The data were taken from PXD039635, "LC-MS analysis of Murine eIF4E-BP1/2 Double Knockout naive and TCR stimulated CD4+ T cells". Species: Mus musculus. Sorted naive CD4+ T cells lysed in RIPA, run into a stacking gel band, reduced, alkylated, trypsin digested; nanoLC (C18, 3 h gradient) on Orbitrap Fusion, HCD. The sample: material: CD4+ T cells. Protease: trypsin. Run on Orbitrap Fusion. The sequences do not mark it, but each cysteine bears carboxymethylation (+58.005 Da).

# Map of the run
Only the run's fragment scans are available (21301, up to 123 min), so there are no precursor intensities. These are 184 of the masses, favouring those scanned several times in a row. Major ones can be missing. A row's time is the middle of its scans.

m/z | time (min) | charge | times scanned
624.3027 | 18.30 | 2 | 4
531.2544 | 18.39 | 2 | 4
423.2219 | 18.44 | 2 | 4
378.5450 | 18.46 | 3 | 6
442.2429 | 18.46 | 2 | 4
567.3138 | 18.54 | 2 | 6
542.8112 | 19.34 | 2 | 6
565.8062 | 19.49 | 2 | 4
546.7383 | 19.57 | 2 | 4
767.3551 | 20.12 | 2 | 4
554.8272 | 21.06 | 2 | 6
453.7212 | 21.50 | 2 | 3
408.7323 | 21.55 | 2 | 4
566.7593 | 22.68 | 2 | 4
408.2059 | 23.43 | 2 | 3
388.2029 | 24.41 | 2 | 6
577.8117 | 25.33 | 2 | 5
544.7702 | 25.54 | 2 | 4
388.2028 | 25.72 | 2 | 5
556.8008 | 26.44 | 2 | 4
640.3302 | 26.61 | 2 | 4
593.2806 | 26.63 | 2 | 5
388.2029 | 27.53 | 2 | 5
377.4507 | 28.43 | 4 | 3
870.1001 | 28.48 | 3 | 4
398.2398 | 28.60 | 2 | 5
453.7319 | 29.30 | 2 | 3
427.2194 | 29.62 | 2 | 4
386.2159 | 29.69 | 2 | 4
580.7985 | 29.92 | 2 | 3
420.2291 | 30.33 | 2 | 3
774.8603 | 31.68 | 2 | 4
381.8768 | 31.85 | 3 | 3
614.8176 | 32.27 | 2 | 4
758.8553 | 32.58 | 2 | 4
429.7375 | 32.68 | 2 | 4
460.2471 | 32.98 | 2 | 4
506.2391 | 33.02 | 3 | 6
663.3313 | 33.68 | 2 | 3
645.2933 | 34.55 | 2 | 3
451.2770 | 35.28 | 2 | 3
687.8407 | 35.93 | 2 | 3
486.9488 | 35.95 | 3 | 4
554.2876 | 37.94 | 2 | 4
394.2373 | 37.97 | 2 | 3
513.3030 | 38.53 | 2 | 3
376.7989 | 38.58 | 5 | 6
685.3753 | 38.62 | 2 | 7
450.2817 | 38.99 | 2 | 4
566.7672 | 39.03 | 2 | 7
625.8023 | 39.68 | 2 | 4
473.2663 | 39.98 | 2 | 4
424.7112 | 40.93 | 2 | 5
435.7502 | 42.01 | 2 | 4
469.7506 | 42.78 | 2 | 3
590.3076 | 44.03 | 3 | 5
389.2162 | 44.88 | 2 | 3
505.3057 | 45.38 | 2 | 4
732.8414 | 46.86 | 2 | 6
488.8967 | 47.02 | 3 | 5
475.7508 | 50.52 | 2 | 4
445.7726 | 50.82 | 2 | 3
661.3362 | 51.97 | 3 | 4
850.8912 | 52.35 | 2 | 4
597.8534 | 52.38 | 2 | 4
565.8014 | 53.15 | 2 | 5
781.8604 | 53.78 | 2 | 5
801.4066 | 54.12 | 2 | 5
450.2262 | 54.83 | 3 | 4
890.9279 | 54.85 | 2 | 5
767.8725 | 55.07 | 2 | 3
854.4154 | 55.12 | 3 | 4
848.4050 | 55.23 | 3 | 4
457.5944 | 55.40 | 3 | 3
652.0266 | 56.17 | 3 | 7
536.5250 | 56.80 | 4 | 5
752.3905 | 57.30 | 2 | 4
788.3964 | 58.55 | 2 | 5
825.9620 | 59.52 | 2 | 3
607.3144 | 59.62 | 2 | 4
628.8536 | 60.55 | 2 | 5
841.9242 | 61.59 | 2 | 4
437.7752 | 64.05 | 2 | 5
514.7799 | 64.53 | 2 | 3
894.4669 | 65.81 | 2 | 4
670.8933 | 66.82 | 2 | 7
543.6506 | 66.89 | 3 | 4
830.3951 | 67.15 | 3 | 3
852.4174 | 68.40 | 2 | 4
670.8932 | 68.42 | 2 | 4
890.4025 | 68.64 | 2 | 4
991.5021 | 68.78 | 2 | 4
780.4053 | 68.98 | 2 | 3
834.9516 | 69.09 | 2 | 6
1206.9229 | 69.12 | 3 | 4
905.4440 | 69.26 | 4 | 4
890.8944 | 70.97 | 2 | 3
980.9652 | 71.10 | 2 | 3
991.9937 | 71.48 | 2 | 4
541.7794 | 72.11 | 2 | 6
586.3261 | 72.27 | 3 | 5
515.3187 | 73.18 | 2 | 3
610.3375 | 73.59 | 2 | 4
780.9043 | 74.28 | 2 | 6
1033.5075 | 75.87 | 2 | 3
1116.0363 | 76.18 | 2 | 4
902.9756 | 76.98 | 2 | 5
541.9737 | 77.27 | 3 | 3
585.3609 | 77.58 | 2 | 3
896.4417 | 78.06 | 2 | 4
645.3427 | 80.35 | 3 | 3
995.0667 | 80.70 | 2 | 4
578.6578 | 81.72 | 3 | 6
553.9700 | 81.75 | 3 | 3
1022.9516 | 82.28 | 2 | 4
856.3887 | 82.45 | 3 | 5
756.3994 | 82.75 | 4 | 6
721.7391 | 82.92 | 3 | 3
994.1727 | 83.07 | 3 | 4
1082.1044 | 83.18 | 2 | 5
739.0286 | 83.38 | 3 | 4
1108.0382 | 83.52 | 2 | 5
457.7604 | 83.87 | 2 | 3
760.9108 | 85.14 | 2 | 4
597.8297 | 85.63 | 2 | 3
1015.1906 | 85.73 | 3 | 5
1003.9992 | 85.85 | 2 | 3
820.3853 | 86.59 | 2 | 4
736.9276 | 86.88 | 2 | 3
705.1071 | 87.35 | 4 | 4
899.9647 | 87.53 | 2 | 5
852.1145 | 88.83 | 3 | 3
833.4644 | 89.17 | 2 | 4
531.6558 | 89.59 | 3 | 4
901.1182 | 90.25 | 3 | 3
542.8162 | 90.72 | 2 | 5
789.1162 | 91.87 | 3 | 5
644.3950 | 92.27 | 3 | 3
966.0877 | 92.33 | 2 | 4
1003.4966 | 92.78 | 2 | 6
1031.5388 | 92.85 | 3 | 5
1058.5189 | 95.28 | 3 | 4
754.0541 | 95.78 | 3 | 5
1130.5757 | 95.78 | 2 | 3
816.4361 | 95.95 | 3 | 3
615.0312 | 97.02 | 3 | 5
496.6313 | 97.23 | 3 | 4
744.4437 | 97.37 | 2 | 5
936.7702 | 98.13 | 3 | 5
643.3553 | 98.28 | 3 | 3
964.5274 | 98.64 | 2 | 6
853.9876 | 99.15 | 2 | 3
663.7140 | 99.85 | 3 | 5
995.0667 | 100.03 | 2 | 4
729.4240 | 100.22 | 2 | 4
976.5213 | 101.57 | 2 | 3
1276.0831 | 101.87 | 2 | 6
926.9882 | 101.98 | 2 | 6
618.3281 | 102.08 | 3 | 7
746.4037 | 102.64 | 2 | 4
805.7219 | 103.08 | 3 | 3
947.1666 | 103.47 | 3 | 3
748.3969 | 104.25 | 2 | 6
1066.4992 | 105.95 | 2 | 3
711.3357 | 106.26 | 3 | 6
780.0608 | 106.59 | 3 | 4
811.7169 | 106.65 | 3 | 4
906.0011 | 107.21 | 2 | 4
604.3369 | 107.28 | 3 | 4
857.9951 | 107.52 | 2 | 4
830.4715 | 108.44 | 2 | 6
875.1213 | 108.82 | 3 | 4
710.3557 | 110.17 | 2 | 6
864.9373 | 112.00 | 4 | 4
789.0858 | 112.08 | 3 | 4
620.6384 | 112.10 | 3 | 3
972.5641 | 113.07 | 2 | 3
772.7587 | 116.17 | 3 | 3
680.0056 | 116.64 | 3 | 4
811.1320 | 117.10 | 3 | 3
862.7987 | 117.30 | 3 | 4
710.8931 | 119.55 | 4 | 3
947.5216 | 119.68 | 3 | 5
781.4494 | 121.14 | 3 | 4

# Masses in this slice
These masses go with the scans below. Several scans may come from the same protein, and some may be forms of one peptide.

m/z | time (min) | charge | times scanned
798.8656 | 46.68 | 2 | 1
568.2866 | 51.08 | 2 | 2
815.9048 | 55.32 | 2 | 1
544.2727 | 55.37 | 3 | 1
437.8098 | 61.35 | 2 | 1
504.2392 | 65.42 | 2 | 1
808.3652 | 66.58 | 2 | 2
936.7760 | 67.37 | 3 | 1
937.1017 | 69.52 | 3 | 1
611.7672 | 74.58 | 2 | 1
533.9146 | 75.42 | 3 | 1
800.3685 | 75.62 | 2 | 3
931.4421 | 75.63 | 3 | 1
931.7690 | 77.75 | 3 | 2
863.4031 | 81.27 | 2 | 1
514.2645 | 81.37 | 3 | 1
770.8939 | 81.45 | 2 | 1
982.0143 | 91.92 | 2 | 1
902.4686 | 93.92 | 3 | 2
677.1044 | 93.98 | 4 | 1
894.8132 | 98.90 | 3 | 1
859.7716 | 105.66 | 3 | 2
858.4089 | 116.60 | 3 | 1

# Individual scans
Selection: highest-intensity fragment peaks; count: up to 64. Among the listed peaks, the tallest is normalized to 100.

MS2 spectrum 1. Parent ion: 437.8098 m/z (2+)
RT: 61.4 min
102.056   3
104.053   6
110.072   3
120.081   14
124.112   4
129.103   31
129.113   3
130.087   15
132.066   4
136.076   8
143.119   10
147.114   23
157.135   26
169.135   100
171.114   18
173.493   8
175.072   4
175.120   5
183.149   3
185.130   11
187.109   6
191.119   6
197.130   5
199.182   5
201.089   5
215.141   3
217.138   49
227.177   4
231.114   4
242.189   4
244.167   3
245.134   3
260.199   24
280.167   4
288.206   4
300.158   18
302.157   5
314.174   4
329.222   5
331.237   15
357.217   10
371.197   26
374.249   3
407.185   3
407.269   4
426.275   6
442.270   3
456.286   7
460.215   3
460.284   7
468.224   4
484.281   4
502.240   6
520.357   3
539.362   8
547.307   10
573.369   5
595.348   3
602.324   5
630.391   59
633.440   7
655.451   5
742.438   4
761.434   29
Best hit: KLLLFLK (confidence 0.90)
Protein: eIF5-mimic protein 1 (Bzw2, Q91VK1) (or a close relative)
Ion assignments: imm(F) = 120.081, y1-H2O = 129.103, y1-NH3 = 130.087, y1 = 147.114, b2 = 242.189, y2 = 260.199, y3 = 407.269, y4 = 520.357, y5 = 633.440
Probable co-eluting peptide: LMGLEALK, 2+, precursor 437.76. Ions: b2 = 245.134, b3 = 302.157, y3 = 331.237, y4 = 460.284, y5 = 573.369, y6 = 630.391, y7 = 761.434

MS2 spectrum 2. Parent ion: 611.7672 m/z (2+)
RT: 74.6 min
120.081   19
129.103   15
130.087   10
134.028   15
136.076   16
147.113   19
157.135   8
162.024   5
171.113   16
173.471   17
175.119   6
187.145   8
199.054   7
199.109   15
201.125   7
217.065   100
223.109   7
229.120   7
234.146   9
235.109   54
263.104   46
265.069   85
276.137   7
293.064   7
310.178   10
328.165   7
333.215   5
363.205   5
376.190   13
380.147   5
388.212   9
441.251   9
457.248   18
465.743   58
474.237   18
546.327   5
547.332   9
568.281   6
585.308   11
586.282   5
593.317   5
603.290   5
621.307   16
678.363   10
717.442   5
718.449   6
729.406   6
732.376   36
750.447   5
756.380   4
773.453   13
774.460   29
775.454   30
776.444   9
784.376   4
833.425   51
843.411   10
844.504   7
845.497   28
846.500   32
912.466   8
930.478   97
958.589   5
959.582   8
Best hit: CMPTFQFYK (confidence 0.99)
Protein: Thioredoxin (Txn, P10639)
Ion assignments: imm(F) = 120.081, y1-H2O = 129.103, y1-NH3 = 130.087, a1 = 134.028, imm(Y) = 136.076, y1 = 147.113, internal PT-CO = 171.113, internal PT = 199.109, a2 = 265.069, internal FQ = 276.137, b2 = 293.064, y2 = 310.178, y3 = 457.248, y7^2 = 465.743, internal PTFQ = 474.237, y4-NH3 = 568.281, y4 = 585.308, internal PTFQF = 621.307, y5 = 732.376, internal PTFQFY = 784.376, y6 = 833.425, y7-H2O = 912.466, y7 = 930.478
Probable co-eluting peptide: DFLAGGIAAAVSK, 2+, precursor 610.34. Ions: y2 = 234.146, b2 = 263.104, y3 = 333.215, b3 = 376.190, y6 = 546.327, y9 = 773.453

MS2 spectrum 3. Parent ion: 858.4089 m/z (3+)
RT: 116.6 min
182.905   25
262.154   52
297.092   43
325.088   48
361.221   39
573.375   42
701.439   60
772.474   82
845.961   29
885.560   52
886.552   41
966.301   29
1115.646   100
Best hit: CYVDMSTVDADTVTELAQVIVSR (confidence 0.90)
Protein: Cytokine-like nuclear factor N-PAC (Glyr1, Q922P9)
Ion assignments: y2 = 262.154, a2 = 297.092, b2 = 325.088, y3 = 361.221, y5 = 573.375, y6 = 701.439, y7 = 772.474, y8 = 885.560, y10 = 1115.646

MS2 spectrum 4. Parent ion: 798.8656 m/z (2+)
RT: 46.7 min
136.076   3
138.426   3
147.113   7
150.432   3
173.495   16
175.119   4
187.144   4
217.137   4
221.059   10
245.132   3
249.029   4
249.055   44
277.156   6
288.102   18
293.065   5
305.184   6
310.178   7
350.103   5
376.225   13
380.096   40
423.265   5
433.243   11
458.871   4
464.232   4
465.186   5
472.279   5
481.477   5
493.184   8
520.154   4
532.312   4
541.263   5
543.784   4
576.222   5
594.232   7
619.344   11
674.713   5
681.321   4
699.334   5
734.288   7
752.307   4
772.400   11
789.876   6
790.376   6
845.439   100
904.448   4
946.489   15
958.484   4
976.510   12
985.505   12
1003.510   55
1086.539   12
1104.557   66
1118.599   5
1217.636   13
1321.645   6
Best hit: SCMLTGTPESVQSAK (confidence 0.99)
Protein: Far upstream element-binding protein 1 (Fubp1, Q91WJ8)
Ion assignments: y1 = 147.113, internal ML-CO = 217.137, a2 = 221.059, internal ML = 245.132, b2 = 249.055, internal CM = 293.065, y3 = 305.184, b3 = 380.096, y4 = 433.243, a4 = 465.186, b4 = 493.184, y5 = 532.312, internal PESVQ = 541.263, b5-H2O = 576.222, b5 = 594.232, y6 = 619.344, b7-H2O = 734.288, y8 = 845.439, y9 = 946.489, y10-H2O = 985.505, y10 = 1003.510, y11-H2O = 1086.539, y11 = 1104.557, y12 = 1217.636

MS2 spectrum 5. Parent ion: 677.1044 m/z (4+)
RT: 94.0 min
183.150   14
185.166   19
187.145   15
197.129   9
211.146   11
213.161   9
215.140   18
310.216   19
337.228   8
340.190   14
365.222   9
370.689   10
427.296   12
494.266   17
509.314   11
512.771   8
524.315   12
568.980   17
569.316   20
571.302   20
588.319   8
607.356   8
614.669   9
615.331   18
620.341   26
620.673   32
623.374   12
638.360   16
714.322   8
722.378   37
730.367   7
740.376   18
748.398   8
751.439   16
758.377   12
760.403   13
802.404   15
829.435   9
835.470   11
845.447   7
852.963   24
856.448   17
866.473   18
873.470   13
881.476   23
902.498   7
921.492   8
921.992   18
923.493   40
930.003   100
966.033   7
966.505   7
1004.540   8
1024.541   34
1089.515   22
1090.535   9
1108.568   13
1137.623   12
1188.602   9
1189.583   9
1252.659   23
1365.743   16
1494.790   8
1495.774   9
Best hit: LTLVCSTAPGPLELDLTGDLESFKK (confidence 0.99)
Protein: Rho GDP-dissociation inhibitor 1 (Arhgdia, Q99PT1)
Ion assignments: internal PL-CO = 183.150, internal LV-CO = 185.166, a2 = 187.145, b2-H2O = 197.129, internal PL = 211.146, internal LV = 213.161, b2 = 215.140, b3-H2O = 310.216, internal PLE = 340.190, internal PGPL = 365.222, b4 = 427.296, internal PGPLE = 494.266, y4 = 509.314, y9^2 = 512.771, y15^3 = 568.980, y10^2 = 569.316, b5 = 588.319, internal PGPLEL = 607.356, y17^3 = 620.341, y17^3 isotope = 620.673, y5 = 638.360, y6 = 751.439, b7-H2O = 758.377, b8-H2O = 829.435, y15^2 = 852.963, y7 = 866.473, y16^2 = 881.476, y17-NH3^2 = 921.492, y8 = 923.493, y17^2 = 930.003, y9 = 1024.541, y10 = 1137.623, y11 = 1252.659, y12 = 1365.743, y13 = 1494.790

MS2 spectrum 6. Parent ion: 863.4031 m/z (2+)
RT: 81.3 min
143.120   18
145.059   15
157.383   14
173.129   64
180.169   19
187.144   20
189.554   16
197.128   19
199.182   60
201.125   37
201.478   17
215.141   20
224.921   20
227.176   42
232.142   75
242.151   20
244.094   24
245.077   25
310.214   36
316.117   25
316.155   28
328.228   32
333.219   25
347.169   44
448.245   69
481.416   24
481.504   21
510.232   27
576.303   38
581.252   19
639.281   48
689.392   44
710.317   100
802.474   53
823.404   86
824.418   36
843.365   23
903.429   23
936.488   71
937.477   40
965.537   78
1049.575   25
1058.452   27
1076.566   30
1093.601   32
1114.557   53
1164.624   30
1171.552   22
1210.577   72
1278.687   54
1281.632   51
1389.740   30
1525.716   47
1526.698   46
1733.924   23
Best hit: TVDEACLLLAEYN[Deamidated]GR (confidence 0.99)
Protein: Regulation of nuclear pre-mRNA domain-containing protein 1B (Rprd1b, Q9CSU0)
Ion assignments: a2 = 173.129, b2 = 201.125, y2 = 232.142, internal DEA = 316.117, b3 = 316.155, y3 = 347.169, y4 = 510.232, y5 = 639.281, y6 = 710.317, y7 = 823.404, b8 = 903.429, y8 = 936.488, y9 = 1049.575, y10 = 1210.577, y11 = 1281.632, y13 = 1525.716

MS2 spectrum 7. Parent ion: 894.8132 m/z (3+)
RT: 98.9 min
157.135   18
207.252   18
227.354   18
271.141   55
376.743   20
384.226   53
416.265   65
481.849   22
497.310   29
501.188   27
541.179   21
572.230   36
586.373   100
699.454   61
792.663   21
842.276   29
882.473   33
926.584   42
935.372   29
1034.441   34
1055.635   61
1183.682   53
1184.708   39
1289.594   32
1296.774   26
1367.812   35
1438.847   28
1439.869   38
Best hit: AAQLIGTCSQNVAAIQEQVLGLGALR (confidence 0.90)
Protein: Hsp70-binding protein 1 (Hspbp1, Q99P31)
Ion assignments: b3 = 271.141, b4 = 384.226, y4 = 416.265, b5 = 497.310, y6 = 586.373, y7 = 699.454, y9 = 926.584, y10 = 1055.635, y11 = 1183.682, y12 = 1296.774, y13 = 1367.812, y14 = 1438.847

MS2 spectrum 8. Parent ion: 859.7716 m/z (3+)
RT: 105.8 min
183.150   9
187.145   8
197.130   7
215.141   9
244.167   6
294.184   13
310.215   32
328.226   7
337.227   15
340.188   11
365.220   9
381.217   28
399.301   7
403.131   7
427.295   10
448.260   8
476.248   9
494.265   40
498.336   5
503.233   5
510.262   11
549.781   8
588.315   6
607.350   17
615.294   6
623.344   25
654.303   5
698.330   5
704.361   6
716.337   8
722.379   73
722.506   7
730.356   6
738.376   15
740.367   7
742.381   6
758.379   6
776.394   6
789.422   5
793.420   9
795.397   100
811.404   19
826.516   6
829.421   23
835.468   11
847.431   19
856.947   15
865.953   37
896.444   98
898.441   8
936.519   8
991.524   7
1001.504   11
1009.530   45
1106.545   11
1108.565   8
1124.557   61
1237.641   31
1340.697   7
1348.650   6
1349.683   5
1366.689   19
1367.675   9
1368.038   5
Against scan 5, the neutral mass is about 128.10 Da lighter. Recurring here: that scan's b2, b4 and b5. Moved by the same mass: scan 5's y4 to 381.217 (y3 here), y5 to 510.262 (y4 here), y6 to 623.344 (y5 here), y7 to 738.376 (y6 here), y8 to 795.397 (y7 here).
Best hit: LTLVCSTAPGPLELDLTGDLESFK (confidence 0.99)
Protein: Rho GDP-dissociation inhibitor 1 (Arhgdia, Q99PT1)
Ion assignments: a2 = 187.145, b2-H2O = 197.130, b2 = 215.141, y2 = 294.184, b3-H2O = 310.215, b3 = 328.226, internal PLE = 340.188, internal PGPL = 365.220, y3 = 381.217, a4 = 399.301, b4 = 427.295, internal PGPLE = 494.265, y4 = 510.262, b5 = 588.315, internal PGPLEL = 607.350, y5 = 623.344, y6 = 738.376, b7-H2O = 758.379, b7 = 776.394, y7 = 795.397, b8-H2O = 829.421, b8 = 847.431, y16-H2O^2 = 856.947, y16^2 = 865.953, y8 = 896.444, y9-H2O = 991.524, b10 = 1001.504, y9 = 1009.530, y10-H2O = 1106.545, y10 = 1124.557, y11 = 1237.641, b13 = 1340.697, y12 = 1366.689

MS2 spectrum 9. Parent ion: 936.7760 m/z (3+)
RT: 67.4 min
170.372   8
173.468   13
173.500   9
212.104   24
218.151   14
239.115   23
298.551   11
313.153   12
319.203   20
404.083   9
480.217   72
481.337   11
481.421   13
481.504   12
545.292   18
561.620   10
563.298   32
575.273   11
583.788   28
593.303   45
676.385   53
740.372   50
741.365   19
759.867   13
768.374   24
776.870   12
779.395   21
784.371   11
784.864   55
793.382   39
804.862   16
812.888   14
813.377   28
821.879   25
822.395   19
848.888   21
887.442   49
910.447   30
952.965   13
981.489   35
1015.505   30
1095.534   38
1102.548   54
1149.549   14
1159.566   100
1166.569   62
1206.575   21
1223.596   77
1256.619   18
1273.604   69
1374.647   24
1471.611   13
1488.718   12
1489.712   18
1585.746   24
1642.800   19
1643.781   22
Best hit: HTGPGILSM[Oxidation]ANAGPNTNGSQFFICTAK (confidence 0.99)
Protein: Peptidyl-prolyl cis-trans isomerase A (Ppia, P17742)
Ion assignments: internal PN = 212.104, y2 = 218.151, b2 = 239.115, internal PNT = 313.153, y3 = 319.203, y4 = 480.217, b6-H2O = 545.292, b6 = 563.298, b12-NH3^2 = 575.273, b12^2 = 583.788, y5 = 593.303, b7 = 676.385, y6 = 740.372, b16-NH3^2 = 759.867, b16^2 = 768.374, y14-H2O^2 = 784.371, y14-NH3^2 = 784.864, y14^2 = 793.382, y15-H2O^2 = 812.888, y15-NH3^2 = 813.377, y15^2 = 821.879, y16-NH3^2 = 848.888, y7 = 887.442, b9 = 910.447, b10 = 981.489, y8 = 1015.505, b11 = 1095.534, y9 = 1102.548, b12-NH3 = 1149.549, y10 = 1159.566, b12 = 1166.569, b13-NH3 = 1206.575, b13 = 1223.596, y11 = 1273.604, y12 = 1374.647, y14 = 1585.746, b18-CH4SO = 1642.800

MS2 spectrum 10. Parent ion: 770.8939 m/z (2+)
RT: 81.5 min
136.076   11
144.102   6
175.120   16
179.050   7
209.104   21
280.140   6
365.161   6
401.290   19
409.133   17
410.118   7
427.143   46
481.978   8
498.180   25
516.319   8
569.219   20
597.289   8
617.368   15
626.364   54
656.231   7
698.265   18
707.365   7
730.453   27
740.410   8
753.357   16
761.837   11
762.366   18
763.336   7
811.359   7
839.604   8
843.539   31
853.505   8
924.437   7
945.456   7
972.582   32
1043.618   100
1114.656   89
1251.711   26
Best hit: CQHAAEIITDLLR (confidence 0.99)
Protein: Far upstream element-binding protein 1 (Fubp1, Q91WJ8)
Ion assignments: y1 = 175.120, internal HA = 209.104, y3 = 401.290, b3-H2O = 409.133, b3-NH3 = 410.118, b3 = 427.143, b4 = 498.180, y4 = 516.319, b5 = 569.219, y5 = 617.368, y11^2 = 626.364, b6 = 698.265, y6 = 730.453, b7 = 811.359, y7 = 843.539, b8 = 924.437, y8 = 972.582, y9 = 1043.618, y10 = 1114.656, y11 = 1251.711

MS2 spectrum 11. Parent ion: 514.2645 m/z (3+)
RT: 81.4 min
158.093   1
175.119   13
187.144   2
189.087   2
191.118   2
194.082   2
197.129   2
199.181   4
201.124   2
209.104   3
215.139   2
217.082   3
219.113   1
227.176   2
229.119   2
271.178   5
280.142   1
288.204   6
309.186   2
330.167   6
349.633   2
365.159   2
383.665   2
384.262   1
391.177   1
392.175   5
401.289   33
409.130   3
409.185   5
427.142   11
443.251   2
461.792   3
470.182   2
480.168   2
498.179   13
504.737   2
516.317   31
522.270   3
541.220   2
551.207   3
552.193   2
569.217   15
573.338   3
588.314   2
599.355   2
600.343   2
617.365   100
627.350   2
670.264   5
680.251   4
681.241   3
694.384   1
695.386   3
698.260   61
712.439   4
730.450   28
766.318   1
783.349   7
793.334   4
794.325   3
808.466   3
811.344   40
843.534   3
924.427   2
Same neutral mass as scan 10, in a different charge state and at about the same time. Recurring here: scan 10's b7, b8, y1, y3, y4, y5, y6 and y7.
Best hit: CQHAAEIITDLLR (confidence 0.99)
Protein: Far upstream element-binding protein 1 (Fubp1, Q91WJ8)
Ion assignments: y1-NH3 = 158.093, y1 = 175.119, internal IT-CO = 187.144, internal TD-CO = 189.087, internal IT-H2O = 197.129, internal II-CO = 199.181, internal DL-CO = 201.124, internal HA = 209.104, internal IT = 215.139, internal TD = 217.082, internal II = 227.176, internal DL = 229.119, y2-NH3 = 271.178, internal HAA = 280.142, y2 = 288.204, y5^2 = 309.186, internal ITD = 330.167, b6^2 = 349.633, y3-NH3 = 384.262, y3 = 401.289, b3-H2O = 409.130, internal HAAE = 409.185, b3 = 427.142, internal IITD = 443.251, a4 = 470.182, b4-H2O = 480.168, b4 = 498.179, y4 = 516.317, a5 = 541.220, b5-H2O = 551.207, b5-NH3 = 552.193, b5 = 569.217, y5-H2O = 599.355, y5-NH3 = 600.343, y5 = 617.365, a6 = 670.264, b6-H2O = 680.251, b6 = 698.260, y6-H2O = 712.439, y6 = 730.450, a7 = 783.349, b7-H2O = 793.334, b7-NH3 = 794.325, b7 = 811.344, y7 = 843.534, b8 = 924.427

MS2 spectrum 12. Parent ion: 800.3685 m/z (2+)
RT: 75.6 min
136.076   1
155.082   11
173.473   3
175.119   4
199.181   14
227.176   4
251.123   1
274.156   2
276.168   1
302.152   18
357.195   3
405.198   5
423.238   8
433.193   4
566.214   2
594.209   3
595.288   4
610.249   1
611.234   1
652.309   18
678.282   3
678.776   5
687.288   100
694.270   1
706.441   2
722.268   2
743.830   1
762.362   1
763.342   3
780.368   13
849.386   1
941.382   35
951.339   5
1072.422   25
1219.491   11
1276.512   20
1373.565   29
Best hit: IIPGFMCQGGDFTR (confidence 0.99)
Protein: Peptidyl-prolyl cis-trans isomerase A (Ppia, P17742)
Ion assignments: internal PG = 155.082, y1 = 175.119, a2 = 199.181, b2 = 227.176, y2 = 276.168, internal PGF = 302.152, y3 = 423.238, internal PGFM = 433.193, internal PGFMC = 594.209, y5 = 595.288, y10^2 = 610.249, y6 = 652.309, y12-H2O^2 = 678.282, y12-NH3^2 = 678.776, y12^2 = 687.288, internal PGFMCQ = 722.268, y13^2 = 743.830, y7-H2O = 762.362, y7-NH3 = 763.342, y7 = 780.368, y8 = 941.382, y9 = 1072.422, y10 = 1219.491, y11 = 1276.512, y12 = 1373.565

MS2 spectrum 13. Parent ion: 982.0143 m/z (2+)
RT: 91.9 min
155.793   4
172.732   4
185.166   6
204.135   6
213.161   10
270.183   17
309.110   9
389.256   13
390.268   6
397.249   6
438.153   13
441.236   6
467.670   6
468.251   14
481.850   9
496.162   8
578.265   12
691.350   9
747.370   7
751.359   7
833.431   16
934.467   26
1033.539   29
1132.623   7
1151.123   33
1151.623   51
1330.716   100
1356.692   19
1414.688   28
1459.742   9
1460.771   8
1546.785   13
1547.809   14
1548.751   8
Best hit: VLGFSEPTVVTAALNCVGK (confidence 0.99)
Protein: U4/U6 small nuclear ribonucleoprotein Prp3 (Prpf3, Q922U1)
Ion assignments: a2 = 185.166, y2 = 204.135, b2 = 213.161, b3 = 270.183, internal PTVV = 397.249, y5 = 578.265, y6 = 691.350, y8 = 833.431, y9 = 934.467, y10 = 1033.539, y11 = 1132.623, y13 = 1330.716, y14 = 1459.742, y15 = 1546.785

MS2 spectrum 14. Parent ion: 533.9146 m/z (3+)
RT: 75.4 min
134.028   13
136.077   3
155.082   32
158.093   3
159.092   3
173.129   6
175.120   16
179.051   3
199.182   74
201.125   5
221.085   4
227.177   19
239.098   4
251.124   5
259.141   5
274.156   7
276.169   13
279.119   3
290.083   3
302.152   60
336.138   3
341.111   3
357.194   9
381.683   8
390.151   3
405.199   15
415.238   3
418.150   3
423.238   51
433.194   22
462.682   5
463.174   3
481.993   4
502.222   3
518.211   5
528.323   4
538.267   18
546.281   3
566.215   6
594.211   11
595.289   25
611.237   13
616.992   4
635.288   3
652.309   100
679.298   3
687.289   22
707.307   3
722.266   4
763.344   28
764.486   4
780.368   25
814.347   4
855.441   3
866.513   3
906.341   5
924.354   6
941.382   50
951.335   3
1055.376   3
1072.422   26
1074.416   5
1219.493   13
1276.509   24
The same neutral mass as scan 12, in a different charge state and at about the same time. The peaks in common include scan 12's y5, y6, y7, y8, y9, y10, y11 and y12^2.
Best hit: IIPGFMCQGGDFTR (confidence 0.99)
Protein: Peptidyl-prolyl cis-trans isomerase A (Ppia, P17742)
Ion assignments: internal PG = 155.082, y1-NH3 = 158.093, y1 = 175.120, a2 = 199.182, b2 = 227.177, internal FM-CO = 251.124, y2-NH3 = 259.141, y2 = 276.169, internal FM = 279.119, internal CQ = 290.083, internal PGF = 302.152, internal GFM = 336.138, y7-H2O^2 = 381.683, internal IPGF = 415.238, y3 = 423.238, internal PGFM = 433.194, y8-NH3^2 = 462.682, b5 = 528.323, y4 = 538.267, internal PGFMC = 594.211, y5 = 595.289, y6-NH3 = 635.288, y6 = 652.309, y12^2 = 687.289, internal PGFMCQ = 722.266, y7-NH3 = 763.344, y7 = 780.368, y8-NH3 = 924.354, y8 = 941.382, y9 = 1072.422, y10 = 1219.493, y11 = 1276.509

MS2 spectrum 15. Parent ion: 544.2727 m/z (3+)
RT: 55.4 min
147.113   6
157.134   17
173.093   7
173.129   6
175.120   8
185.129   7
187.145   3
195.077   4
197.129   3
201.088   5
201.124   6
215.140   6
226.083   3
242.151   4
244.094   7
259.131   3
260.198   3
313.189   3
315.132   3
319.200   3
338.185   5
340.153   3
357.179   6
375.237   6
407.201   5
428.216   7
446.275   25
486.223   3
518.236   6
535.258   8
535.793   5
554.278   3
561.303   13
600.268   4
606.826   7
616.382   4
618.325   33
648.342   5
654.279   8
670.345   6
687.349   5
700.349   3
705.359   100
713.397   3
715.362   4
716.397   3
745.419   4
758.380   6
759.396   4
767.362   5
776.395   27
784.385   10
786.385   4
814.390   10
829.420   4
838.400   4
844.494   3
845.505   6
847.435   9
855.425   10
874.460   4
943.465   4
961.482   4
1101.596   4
Best hit: ALQDLENAASGDATVR (confidence 0.99)
Protein: Regulation of nuclear pre-mRNA domain-containing protein 1B (Rprd1b, Q9CSU0)
Ion assignments: a2 = 157.134, internal AT = 173.093, internal TV-CO = 173.129, y1 = 175.120, b2 = 185.129, internal TV = 201.124, internal LQ = 242.151, internal QD = 244.094, b3 = 313.189, internal ENA = 315.132, internal LQD = 357.179, y3 = 375.237, b4 = 428.216, y4 = 446.275, internal QDLE = 486.223, y5 = 561.303, y6 = 618.325, b6 = 670.345, y7-H2O = 687.349, y7 = 705.359, y8-H2O = 758.380, b7-NH3 = 767.362, y8 = 776.395, b7 = 784.385, y9-H2O = 829.420, b8-NH3 = 838.400, y9 = 847.435, b8 = 855.425, y10-H2O = 943.465, y10 = 961.482

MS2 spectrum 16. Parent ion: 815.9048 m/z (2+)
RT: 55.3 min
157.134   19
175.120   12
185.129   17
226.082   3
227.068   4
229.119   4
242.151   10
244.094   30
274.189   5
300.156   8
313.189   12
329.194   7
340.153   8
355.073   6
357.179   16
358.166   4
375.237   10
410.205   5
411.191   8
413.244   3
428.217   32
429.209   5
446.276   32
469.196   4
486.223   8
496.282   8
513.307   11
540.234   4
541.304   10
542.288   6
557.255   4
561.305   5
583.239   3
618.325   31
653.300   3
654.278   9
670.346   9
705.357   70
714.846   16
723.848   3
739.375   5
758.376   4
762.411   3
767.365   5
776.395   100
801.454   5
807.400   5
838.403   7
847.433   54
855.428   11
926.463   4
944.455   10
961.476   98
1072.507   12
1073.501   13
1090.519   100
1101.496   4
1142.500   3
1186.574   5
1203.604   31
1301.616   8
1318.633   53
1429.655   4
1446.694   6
The same neutral mass as scan 15, at another charge and at about the same time. The peaks in common include scan 15's y3, y4, y5, y6, y7, y8, y9 and y10.
Best hit: ALQDLENAASGDATVR (confidence 0.99)
Protein: Regulation of nuclear pre-mRNA domain-containing protein 1B (Rprd1b, Q9CSU0)
Ion assignments: a2 = 157.134, y1 = 175.120, b2 = 185.129, internal DL = 229.119, internal LQ = 242.151, internal QD = 244.094, y2 = 274.189, b3 = 313.189, internal DLE-H2O = 340.153, internal LQD = 357.179, internal DLE = 358.166, y3 = 375.237, b4-H2O = 410.205, b4-NH3 = 411.191, b4 = 428.217, y4 = 446.276, internal QDLE = 486.223, a5 = 513.307, b5 = 541.304, y5 = 561.305, y6 = 618.325, b6 = 670.346, y7 = 705.357, y14-H2O^2 = 714.846, y14^2 = 723.848, b7-NH3 = 767.365, y8 = 776.395, precursor-NH3^2 = 807.400, b8-NH3 = 838.403, y9 = 847.433, b8 = 855.428, b9 = 926.463, y10-NH3 = 944.455, y10 = 961.476, y11-H2O = 1072.507, y11-NH3 = 1073.501, y11 = 1090.519, y12-NH3 = 1186.574, y12 = 1203.604, y13-NH3 = 1301.616, y13 = 1318.633, y14-NH3 = 1429.655, y14 = 1446.694

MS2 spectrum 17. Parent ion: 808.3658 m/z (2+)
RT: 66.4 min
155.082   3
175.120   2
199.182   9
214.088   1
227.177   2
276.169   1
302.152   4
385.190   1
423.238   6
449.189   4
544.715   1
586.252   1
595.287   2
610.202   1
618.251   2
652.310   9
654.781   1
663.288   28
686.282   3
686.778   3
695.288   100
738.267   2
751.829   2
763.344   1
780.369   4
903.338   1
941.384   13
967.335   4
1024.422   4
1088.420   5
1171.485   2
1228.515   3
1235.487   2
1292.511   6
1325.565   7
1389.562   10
Relative to scan 12, this peptide measures about 15.99 Da heavier. Recurring here: scan 12's b2, y1, y2, y3, y5, y6, y7 and y8. Moved by the same mass, divided by the ion's charge: that scan's y9 to 1088.420, y10 to 1235.487, y10^2 to 618.251, y11 to 1292.511, y12 to 1389.562.
Best hit: IIPGFM[Oxidation]CQGGDFTR (confidence 0.99)
Protein: Peptidyl-prolyl cis-trans isomerase A (Ppia, P17742)
Ion assignments: internal PG = 155.082, y1 = 175.120, a2 = 199.182, b2 = 227.177, y2 = 276.169, internal PGF = 302.152, y3 = 423.238, internal PGFM[Oxidation] = 449.189, y9^2 = 544.715, y10-CH4SO^2 = 586.252, y5 = 595.287, internal PGFM[Oxidation]C = 610.202, y10^2 = 618.251, y6 = 652.310, y12-CH4SO^2 = 663.288, y12-H2O^2 = 686.282, y12-NH3^2 = 686.778, y12^2 = 695.288, internal PGFM[Oxidation]CQ = 738.267, y13^2 = 751.829, y7-NH3 = 763.344, y7 = 780.369, y8 = 941.384, y9-CH4SO = 1024.422, y9 = 1088.420, y10-CH4SO = 1171.485, y11-CH4SO = 1228.515, y10 = 1235.487, y11 = 1292.511, y12-CH4SO = 1325.565, y12 = 1389.562

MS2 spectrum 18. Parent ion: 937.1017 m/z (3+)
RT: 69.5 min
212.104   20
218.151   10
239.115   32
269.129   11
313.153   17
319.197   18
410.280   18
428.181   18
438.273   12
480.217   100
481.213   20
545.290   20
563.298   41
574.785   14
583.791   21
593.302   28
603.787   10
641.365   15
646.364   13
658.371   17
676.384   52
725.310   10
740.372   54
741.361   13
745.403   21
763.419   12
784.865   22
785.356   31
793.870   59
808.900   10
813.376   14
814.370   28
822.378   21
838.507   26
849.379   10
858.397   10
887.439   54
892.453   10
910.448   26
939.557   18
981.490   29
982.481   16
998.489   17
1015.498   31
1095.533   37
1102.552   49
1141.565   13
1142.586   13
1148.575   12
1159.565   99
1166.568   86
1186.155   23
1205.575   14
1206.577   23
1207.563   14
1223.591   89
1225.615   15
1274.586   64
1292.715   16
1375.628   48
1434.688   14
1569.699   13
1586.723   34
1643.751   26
Relative to scan 9, this peptide measures about 0.98 Da heavier. Recurring here: scan 9's y2, y3, y4, y5, y6, y7, y8 and y10. Shifted by that mass, divided by the ion's charge: that scan's y11 to 1274.586, y12 to 1375.628, y14 to 1586.723, y14^2 to 793.870, y15^2 to 822.378.
Best hit: HTGPGILSM[Oxidation]ANAGPNTN[Deamidated]GSQFFICTAK (confidence 0.99)
Protein: Peptidyl-prolyl cis-trans isomerase A (Ppia, P17742)
Ion assignments: internal PN = 212.104, y2 = 218.151, b2 = 239.115, internal GPN = 269.129, internal PNT = 313.153, y3 = 319.197, internal PNTN[Deamidated] = 428.181, y4 = 480.217, b6-H2O = 545.290, b6 = 563.298, b12-H2O^2 = 574.785, b12^2 = 583.791, y5 = 593.302, b13-NH3^2 = 603.787, b7-H2O = 658.371, b7 = 676.384, y6 = 740.372, b8-H2O = 745.403, b8 = 763.419, y14-H2O^2 = 784.865, y14-NH3^2 = 785.356, y14^2 = 793.870, y15-H2O^2 = 813.376, y15^2 = 822.378, y16-NH3^2 = 849.379, y7 = 887.439, b9-H2O = 892.453, b9 = 910.448, b10 = 981.490, y8 = 1015.498, b11 = 1095.533, y10 = 1159.565, b12 = 1166.568, b13-H2O = 1205.575, b13-NH3 = 1206.577, b13 = 1223.591, y11 = 1274.586, y12 = 1375.628, b15 = 1434.688, y14-NH3 = 1569.699, y14 = 1586.723, y15 = 1643.751

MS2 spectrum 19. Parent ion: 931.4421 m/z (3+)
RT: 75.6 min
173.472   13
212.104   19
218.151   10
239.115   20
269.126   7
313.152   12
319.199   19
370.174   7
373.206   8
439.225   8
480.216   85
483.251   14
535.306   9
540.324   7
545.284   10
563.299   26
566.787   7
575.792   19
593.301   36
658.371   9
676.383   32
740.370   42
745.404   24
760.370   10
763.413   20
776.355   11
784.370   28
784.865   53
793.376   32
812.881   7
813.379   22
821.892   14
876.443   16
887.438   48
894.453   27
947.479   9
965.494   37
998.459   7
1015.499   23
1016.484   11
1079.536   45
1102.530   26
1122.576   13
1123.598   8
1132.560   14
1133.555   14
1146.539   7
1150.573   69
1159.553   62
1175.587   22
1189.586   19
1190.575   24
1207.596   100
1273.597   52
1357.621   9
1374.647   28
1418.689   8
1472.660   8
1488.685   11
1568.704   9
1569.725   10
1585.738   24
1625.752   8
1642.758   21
Relative to scan 9, the neutral mass is about 16.00 Da lighter. Shared peaks include scan 9's y8, y9, y10, y11, y12, y14, y14^2 and y15^2. Moved by the same mass, divided by the ion's charge: that scan's b9 to 894.453, b10 to 965.494, b11 to 1079.536, b12 to 1150.573, b12^2 to 575.792.
Best hit: HTGPGILSMANAGPNTNGSQFFICTAK (confidence 0.99)
Protein: Peptidyl-prolyl cis-trans isomerase A (Ppia, P17742)
Ion assignments: internal PN = 212.104, y2 = 218.151, b2 = 239.115, internal GPN = 269.126, internal PNT = 313.152, y3 = 319.199, internal GPNT = 370.174, b8-H2O^2 = 373.206, y4 = 480.216, b10^2 = 483.251, a6 = 535.306, b6-H2O = 545.284, b6 = 563.299, b12-H2O^2 = 566.787, b12^2 = 575.792, y5 = 593.301, b7-H2O = 658.371, b7 = 676.383, y6 = 740.370, b8-H2O = 745.404, b16^2 = 760.370, b8 = 763.413, y14-H2O^2 = 784.370, y14-NH3^2 = 784.865, y14^2 = 793.376, y15-H2O^2 = 812.881, y15-NH3^2 = 813.379, y15^2 = 821.892, b9-H2O = 876.443, y7 = 887.438, b9 = 894.453, b10-H2O = 947.479, b10 = 965.494, y8-NH3 = 998.459, y8 = 1015.499, b11 = 1079.536, y9 = 1102.530, a12 = 1122.576, b12-H2O = 1132.560, b12-NH3 = 1133.555, b12 = 1150.573, y10 = 1159.553, b13-H2O = 1189.586, b13-NH3 = 1190.575, b13 = 1207.596, y11 = 1273.597, y12-NH3 = 1357.621, y12 = 1374.647, b15 = 1418.689, y13 = 1488.685, y14-NH3 = 1568.704, y14 = 1585.738, y15-NH3 = 1625.752, y15 = 1642.758

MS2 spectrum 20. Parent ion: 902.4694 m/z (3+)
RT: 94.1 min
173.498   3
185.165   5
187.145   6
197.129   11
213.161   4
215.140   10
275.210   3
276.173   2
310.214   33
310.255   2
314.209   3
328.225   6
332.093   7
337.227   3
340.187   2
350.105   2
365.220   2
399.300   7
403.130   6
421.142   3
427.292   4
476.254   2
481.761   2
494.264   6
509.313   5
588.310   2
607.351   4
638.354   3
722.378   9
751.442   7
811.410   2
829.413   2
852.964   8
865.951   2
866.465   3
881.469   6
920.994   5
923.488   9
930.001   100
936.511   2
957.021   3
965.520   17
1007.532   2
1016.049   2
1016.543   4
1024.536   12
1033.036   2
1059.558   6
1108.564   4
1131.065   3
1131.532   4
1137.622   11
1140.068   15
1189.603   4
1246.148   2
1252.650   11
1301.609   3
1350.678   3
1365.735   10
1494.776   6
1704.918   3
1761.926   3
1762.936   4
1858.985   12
Same neutral mass as scan 5, in a different charge state and at about the same time. Shared peaks include that scan's y9, y10, y11, y12, y13, y15^2, y16^2 and y17^2.
Best hit: LTLVCSTAPGPLELDLTGDLESFKK (confidence 0.99)
Protein: Rho GDP-dissociation inhibitor 1 (Arhgdia, Q99PT1)
Ion assignments: internal LV-CO = 185.165, a2 = 187.145, b2-H2O = 197.129, internal LV = 213.161, b2 = 215.140, y2 = 275.210, internal FK = 276.173, b3-H2O = 310.214, internal TLV = 314.209, b3 = 328.225, internal CST-H2O = 332.093, internal PLE = 340.187, internal CST = 350.105, internal PGPL = 365.220, a4 = 399.300, internal CSTA = 421.142, b4 = 427.292, internal PGPLE = 494.264, y4 = 509.313, b5 = 588.310, internal PGPLEL = 607.351, y5 = 638.354, y6 = 751.442, b8-H2O = 829.413, y15^2 = 852.964, y7 = 866.465, y16^2 = 881.469, y17-H2O^2 = 920.994, y8 = 923.488, y17^2 = 930.001, y18^2 = 965.520, y19-NH3^2 = 1007.532, y19^2 = 1016.049, y19^2 isotope = 1016.543, y9 = 1024.536, y20^2 = 1059.558, y21-H2O^2 = 1131.065, y10 = 1137.622, y21^2 = 1140.068, y22^2 = 1189.603, y23^2 = 1246.148, y11 = 1252.650, y12 = 1365.735, y13 = 1494.776, y15 = 1704.918, y16 = 1761.926, y16 isotope = 1762.936, y17 = 1858.985

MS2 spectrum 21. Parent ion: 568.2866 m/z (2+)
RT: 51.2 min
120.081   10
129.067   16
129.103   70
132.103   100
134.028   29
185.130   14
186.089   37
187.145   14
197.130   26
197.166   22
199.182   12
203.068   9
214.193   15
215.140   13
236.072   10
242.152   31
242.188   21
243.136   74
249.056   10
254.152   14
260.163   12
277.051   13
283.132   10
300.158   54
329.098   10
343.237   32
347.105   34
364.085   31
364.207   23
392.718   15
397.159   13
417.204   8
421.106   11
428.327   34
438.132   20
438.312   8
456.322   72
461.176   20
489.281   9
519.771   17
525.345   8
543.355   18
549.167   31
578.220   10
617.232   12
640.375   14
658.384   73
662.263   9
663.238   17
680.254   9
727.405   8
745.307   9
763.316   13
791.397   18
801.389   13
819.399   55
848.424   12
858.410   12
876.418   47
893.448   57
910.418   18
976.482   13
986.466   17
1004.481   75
Best hit: KITISDCGQL (confidence 0.99)
Protein: Peptidyl-prolyl cis-trans isomerase A (Ppia, P17742)
Ion assignments: y1 = 132.103, internal GQ = 186.089, internal IT-CO = 187.145, internal IT-H2O = 197.130, internal SD = 203.068, a2 = 214.193, internal IT = 215.140, y2-H2O = 242.152, b2 = 242.188, y2-NH3 = 243.136, internal DC-CO = 249.056, y2 = 260.163, internal DC = 277.051, y3-NH3 = 300.158, b3 = 343.237, internal CGQ = 347.105, internal SDC = 364.085, internal TISD = 417.204, internal SDCG = 421.106, a4 = 428.327, b4-H2O = 438.312, b4 = 456.322, y4-NH3 = 461.176, b5-H2O = 525.345, b5 = 543.355, b6-H2O = 640.375, b6 = 658.384, y6-NH3 = 663.238, b7-H2O = 801.389, b7 = 819.399, a8 = 848.424, b8-H2O = 858.410, b8 = 876.418, a9 = 976.482, b9-H2O = 986.466, b9 = 1004.481

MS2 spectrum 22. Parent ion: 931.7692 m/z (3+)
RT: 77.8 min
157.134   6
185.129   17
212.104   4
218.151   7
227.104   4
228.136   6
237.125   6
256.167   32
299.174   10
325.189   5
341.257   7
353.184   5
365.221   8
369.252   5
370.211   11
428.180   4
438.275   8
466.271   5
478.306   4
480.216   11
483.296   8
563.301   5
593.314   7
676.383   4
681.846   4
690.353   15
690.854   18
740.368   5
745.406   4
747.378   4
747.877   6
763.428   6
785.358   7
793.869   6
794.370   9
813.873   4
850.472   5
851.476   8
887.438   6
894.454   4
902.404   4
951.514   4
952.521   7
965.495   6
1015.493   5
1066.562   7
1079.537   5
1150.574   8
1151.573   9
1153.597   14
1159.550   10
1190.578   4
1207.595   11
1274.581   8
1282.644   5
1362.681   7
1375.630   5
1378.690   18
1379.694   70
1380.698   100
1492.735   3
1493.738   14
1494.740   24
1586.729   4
Compared with scan 19, the neutral mass is about 0.98 Da heavier. Shared peaks include that scan's b12, b13, y2, y4, y6, y7, y8 and y10. Moved by the same mass, divided by the ion's charge: scan 19's y11 to 1274.581, y12 to 1375.630, y14 to 1586.729, y14^2 to 793.869.
Best hit: HTGPGILSMANAGPNTN[Deamidated]GSQFFICTAK (confidence 0.99)
Protein: Peptidyl-prolyl cis-trans isomerase A (Ppia, P17742)
Ion assignments: y2 = 218.151, y4 = 480.216, b6 = 563.301, b7 = 676.383, y6 = 740.368, b8-H2O = 745.406, y14-NH3^2 = 785.358, y14^2 = 793.869, y14^2 isotope = 794.370, y7 = 887.438, b9 = 894.454, b10 = 965.495, y8 = 1015.493, b11 = 1079.537, b12 = 1150.574, b12 isotope = 1151.573, y10 = 1159.550, b13-NH3 = 1190.578, b13 = 1207.595, y11 = 1274.581, y12 = 1375.630, y14 = 1586.729

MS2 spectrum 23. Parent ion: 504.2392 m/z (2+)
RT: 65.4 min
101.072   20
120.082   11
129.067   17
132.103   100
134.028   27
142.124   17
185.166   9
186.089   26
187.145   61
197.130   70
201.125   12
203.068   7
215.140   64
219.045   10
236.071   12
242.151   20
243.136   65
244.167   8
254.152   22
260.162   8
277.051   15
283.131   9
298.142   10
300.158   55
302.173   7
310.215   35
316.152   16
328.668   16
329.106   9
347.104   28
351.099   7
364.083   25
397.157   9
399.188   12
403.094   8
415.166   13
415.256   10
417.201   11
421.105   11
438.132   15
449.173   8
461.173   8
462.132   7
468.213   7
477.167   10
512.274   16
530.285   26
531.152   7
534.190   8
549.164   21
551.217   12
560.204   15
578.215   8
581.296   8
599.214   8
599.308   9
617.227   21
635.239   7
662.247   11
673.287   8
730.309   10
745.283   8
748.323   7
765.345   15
Against scan 21, this peptide measures about 128.09 Da lighter. Recurring here: scan 21's y1 and y2. Moved by the same mass: that scan's b3 to 215.140 (b2 here), b5 to 415.256 (b4 here), b6 to 530.285 (b5 here), b8 to 748.323 (b7 here).
Best hit: ITISDCGQL (confidence 0.98)
Protein: Peptidyl-prolyl cis-trans isomerase A (Ppia, P17742)
Ion assignments: imm(Q) = 101.072, y1 = 132.103, internal GQ = 186.089, a2 = 187.145, b2-H2O = 197.130, internal IS = 201.125, internal SD = 203.068, b2 = 215.140, internal CG = 219.045, y2-H2O = 242.151, y2-NH3 = 243.136, y2 = 260.162, internal DC = 277.051, internal ISD-H2O = 298.142, y3-NH3 = 300.158, internal TIS = 302.173, b3-H2O = 310.215, internal ISD = 316.152, internal CGQ = 347.104, internal SDC = 364.083, b4 = 415.256, internal TISD = 417.201, internal SDCG = 421.105, y4-NH3 = 461.173, internal DCGQ = 462.132, internal ISDC = 477.167, b5-H2O = 512.274, b5 = 530.285, y6-H2O = 662.247, b6-H2O = 673.287, b7-H2O = 730.309, b7 = 748.323

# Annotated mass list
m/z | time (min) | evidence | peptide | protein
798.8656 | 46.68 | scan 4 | SCMLTGTPESVQSAK | Fubp1
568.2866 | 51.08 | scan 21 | KITISDCGQL | Ppia
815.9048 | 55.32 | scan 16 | ALQDLENAASGDATVR | Rprd1b
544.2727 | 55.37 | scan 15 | ALQDLENAASGDATVR | Rprd1b
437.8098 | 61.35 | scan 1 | KLLLFLK | Bzw2 (or a close relative)
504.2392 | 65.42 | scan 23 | ITISDCGQL | Ppia
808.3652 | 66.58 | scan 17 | IIPGFM[Oxidation]CQGGDFTR | Ppia
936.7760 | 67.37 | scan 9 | HTGPGILSM[Oxidation]ANAGPNTNGSQFFICTAK | Ppia
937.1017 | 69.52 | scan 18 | HTGPGILSM[Oxidation]ANAGPNTN[Deamidated]GSQFFICTAK | Ppia
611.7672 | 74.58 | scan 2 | CMPTFQFYK | Txn
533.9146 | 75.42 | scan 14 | IIPGFMCQGGDFTR | Ppia
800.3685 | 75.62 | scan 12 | IIPGFMCQGGDFTR | Ppia
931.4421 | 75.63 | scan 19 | HTGPGILSMANAGPNTNGSQFFICTAK | Ppia
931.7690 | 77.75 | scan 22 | HTGPGILSMANAGPNTN[Deamidated]GSQFFICTAK | Ppia
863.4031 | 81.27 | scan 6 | TVDEACLLLAEYN[Deamidated]GR | Rprd1b
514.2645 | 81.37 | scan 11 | CQHAAEIITDLLR | Fubp1
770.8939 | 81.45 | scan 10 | CQHAAEIITDLLR | Fubp1
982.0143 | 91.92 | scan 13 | VLGFSEPTVVTAALNCVGK | Prpf3
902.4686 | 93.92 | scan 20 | LTLVCSTAPGPLELDLTGDLESFKK | Arhgdia
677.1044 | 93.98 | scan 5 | LTLVCSTAPGPLELDLTGDLESFKK | Arhgdia
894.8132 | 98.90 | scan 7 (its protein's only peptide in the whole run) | AAQLIGTCSQNVAAIQEQVLGLGALR | Hspbp1 (rests on one peptide)
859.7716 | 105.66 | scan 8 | LTLVCSTAPGPLELDLTGDLESFK | Arhgdia
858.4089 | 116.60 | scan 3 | CYVDMSTVDADTVTELAQVIVSR | Glyr1

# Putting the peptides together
- Scans 4, 10 and 11: 2 peptides of Far upstream element-binding protein 1 (Fubp1, Q91WJ8). These scans cover residues 143-157 and 328-340 of its 651 residues.
- Scans 5, 8 and 20: 2 peptides of Rho GDP-dissociation inhibitor 1 (Arhgdia, Q99PT1). These scans cover residues 75-99 of its 204 residues.
- Scans 6, 15 and 16: 2 peptides of Regulation of nuclear pre-mRNA domain-containing protein 1B (Rprd1b, Q9CSU0). These scans cover residues 183-198 and 229-243 of its 326 residues.
- Scans 9, 12, 14, 17, 18, 19, 21, 22 and 23: 4 peptides of Peptidyl-prolyl cis-trans isomerase A (Ppia, P17742). These scans cover residues 56-69, 92-118 and 155-164 of its 164 residues.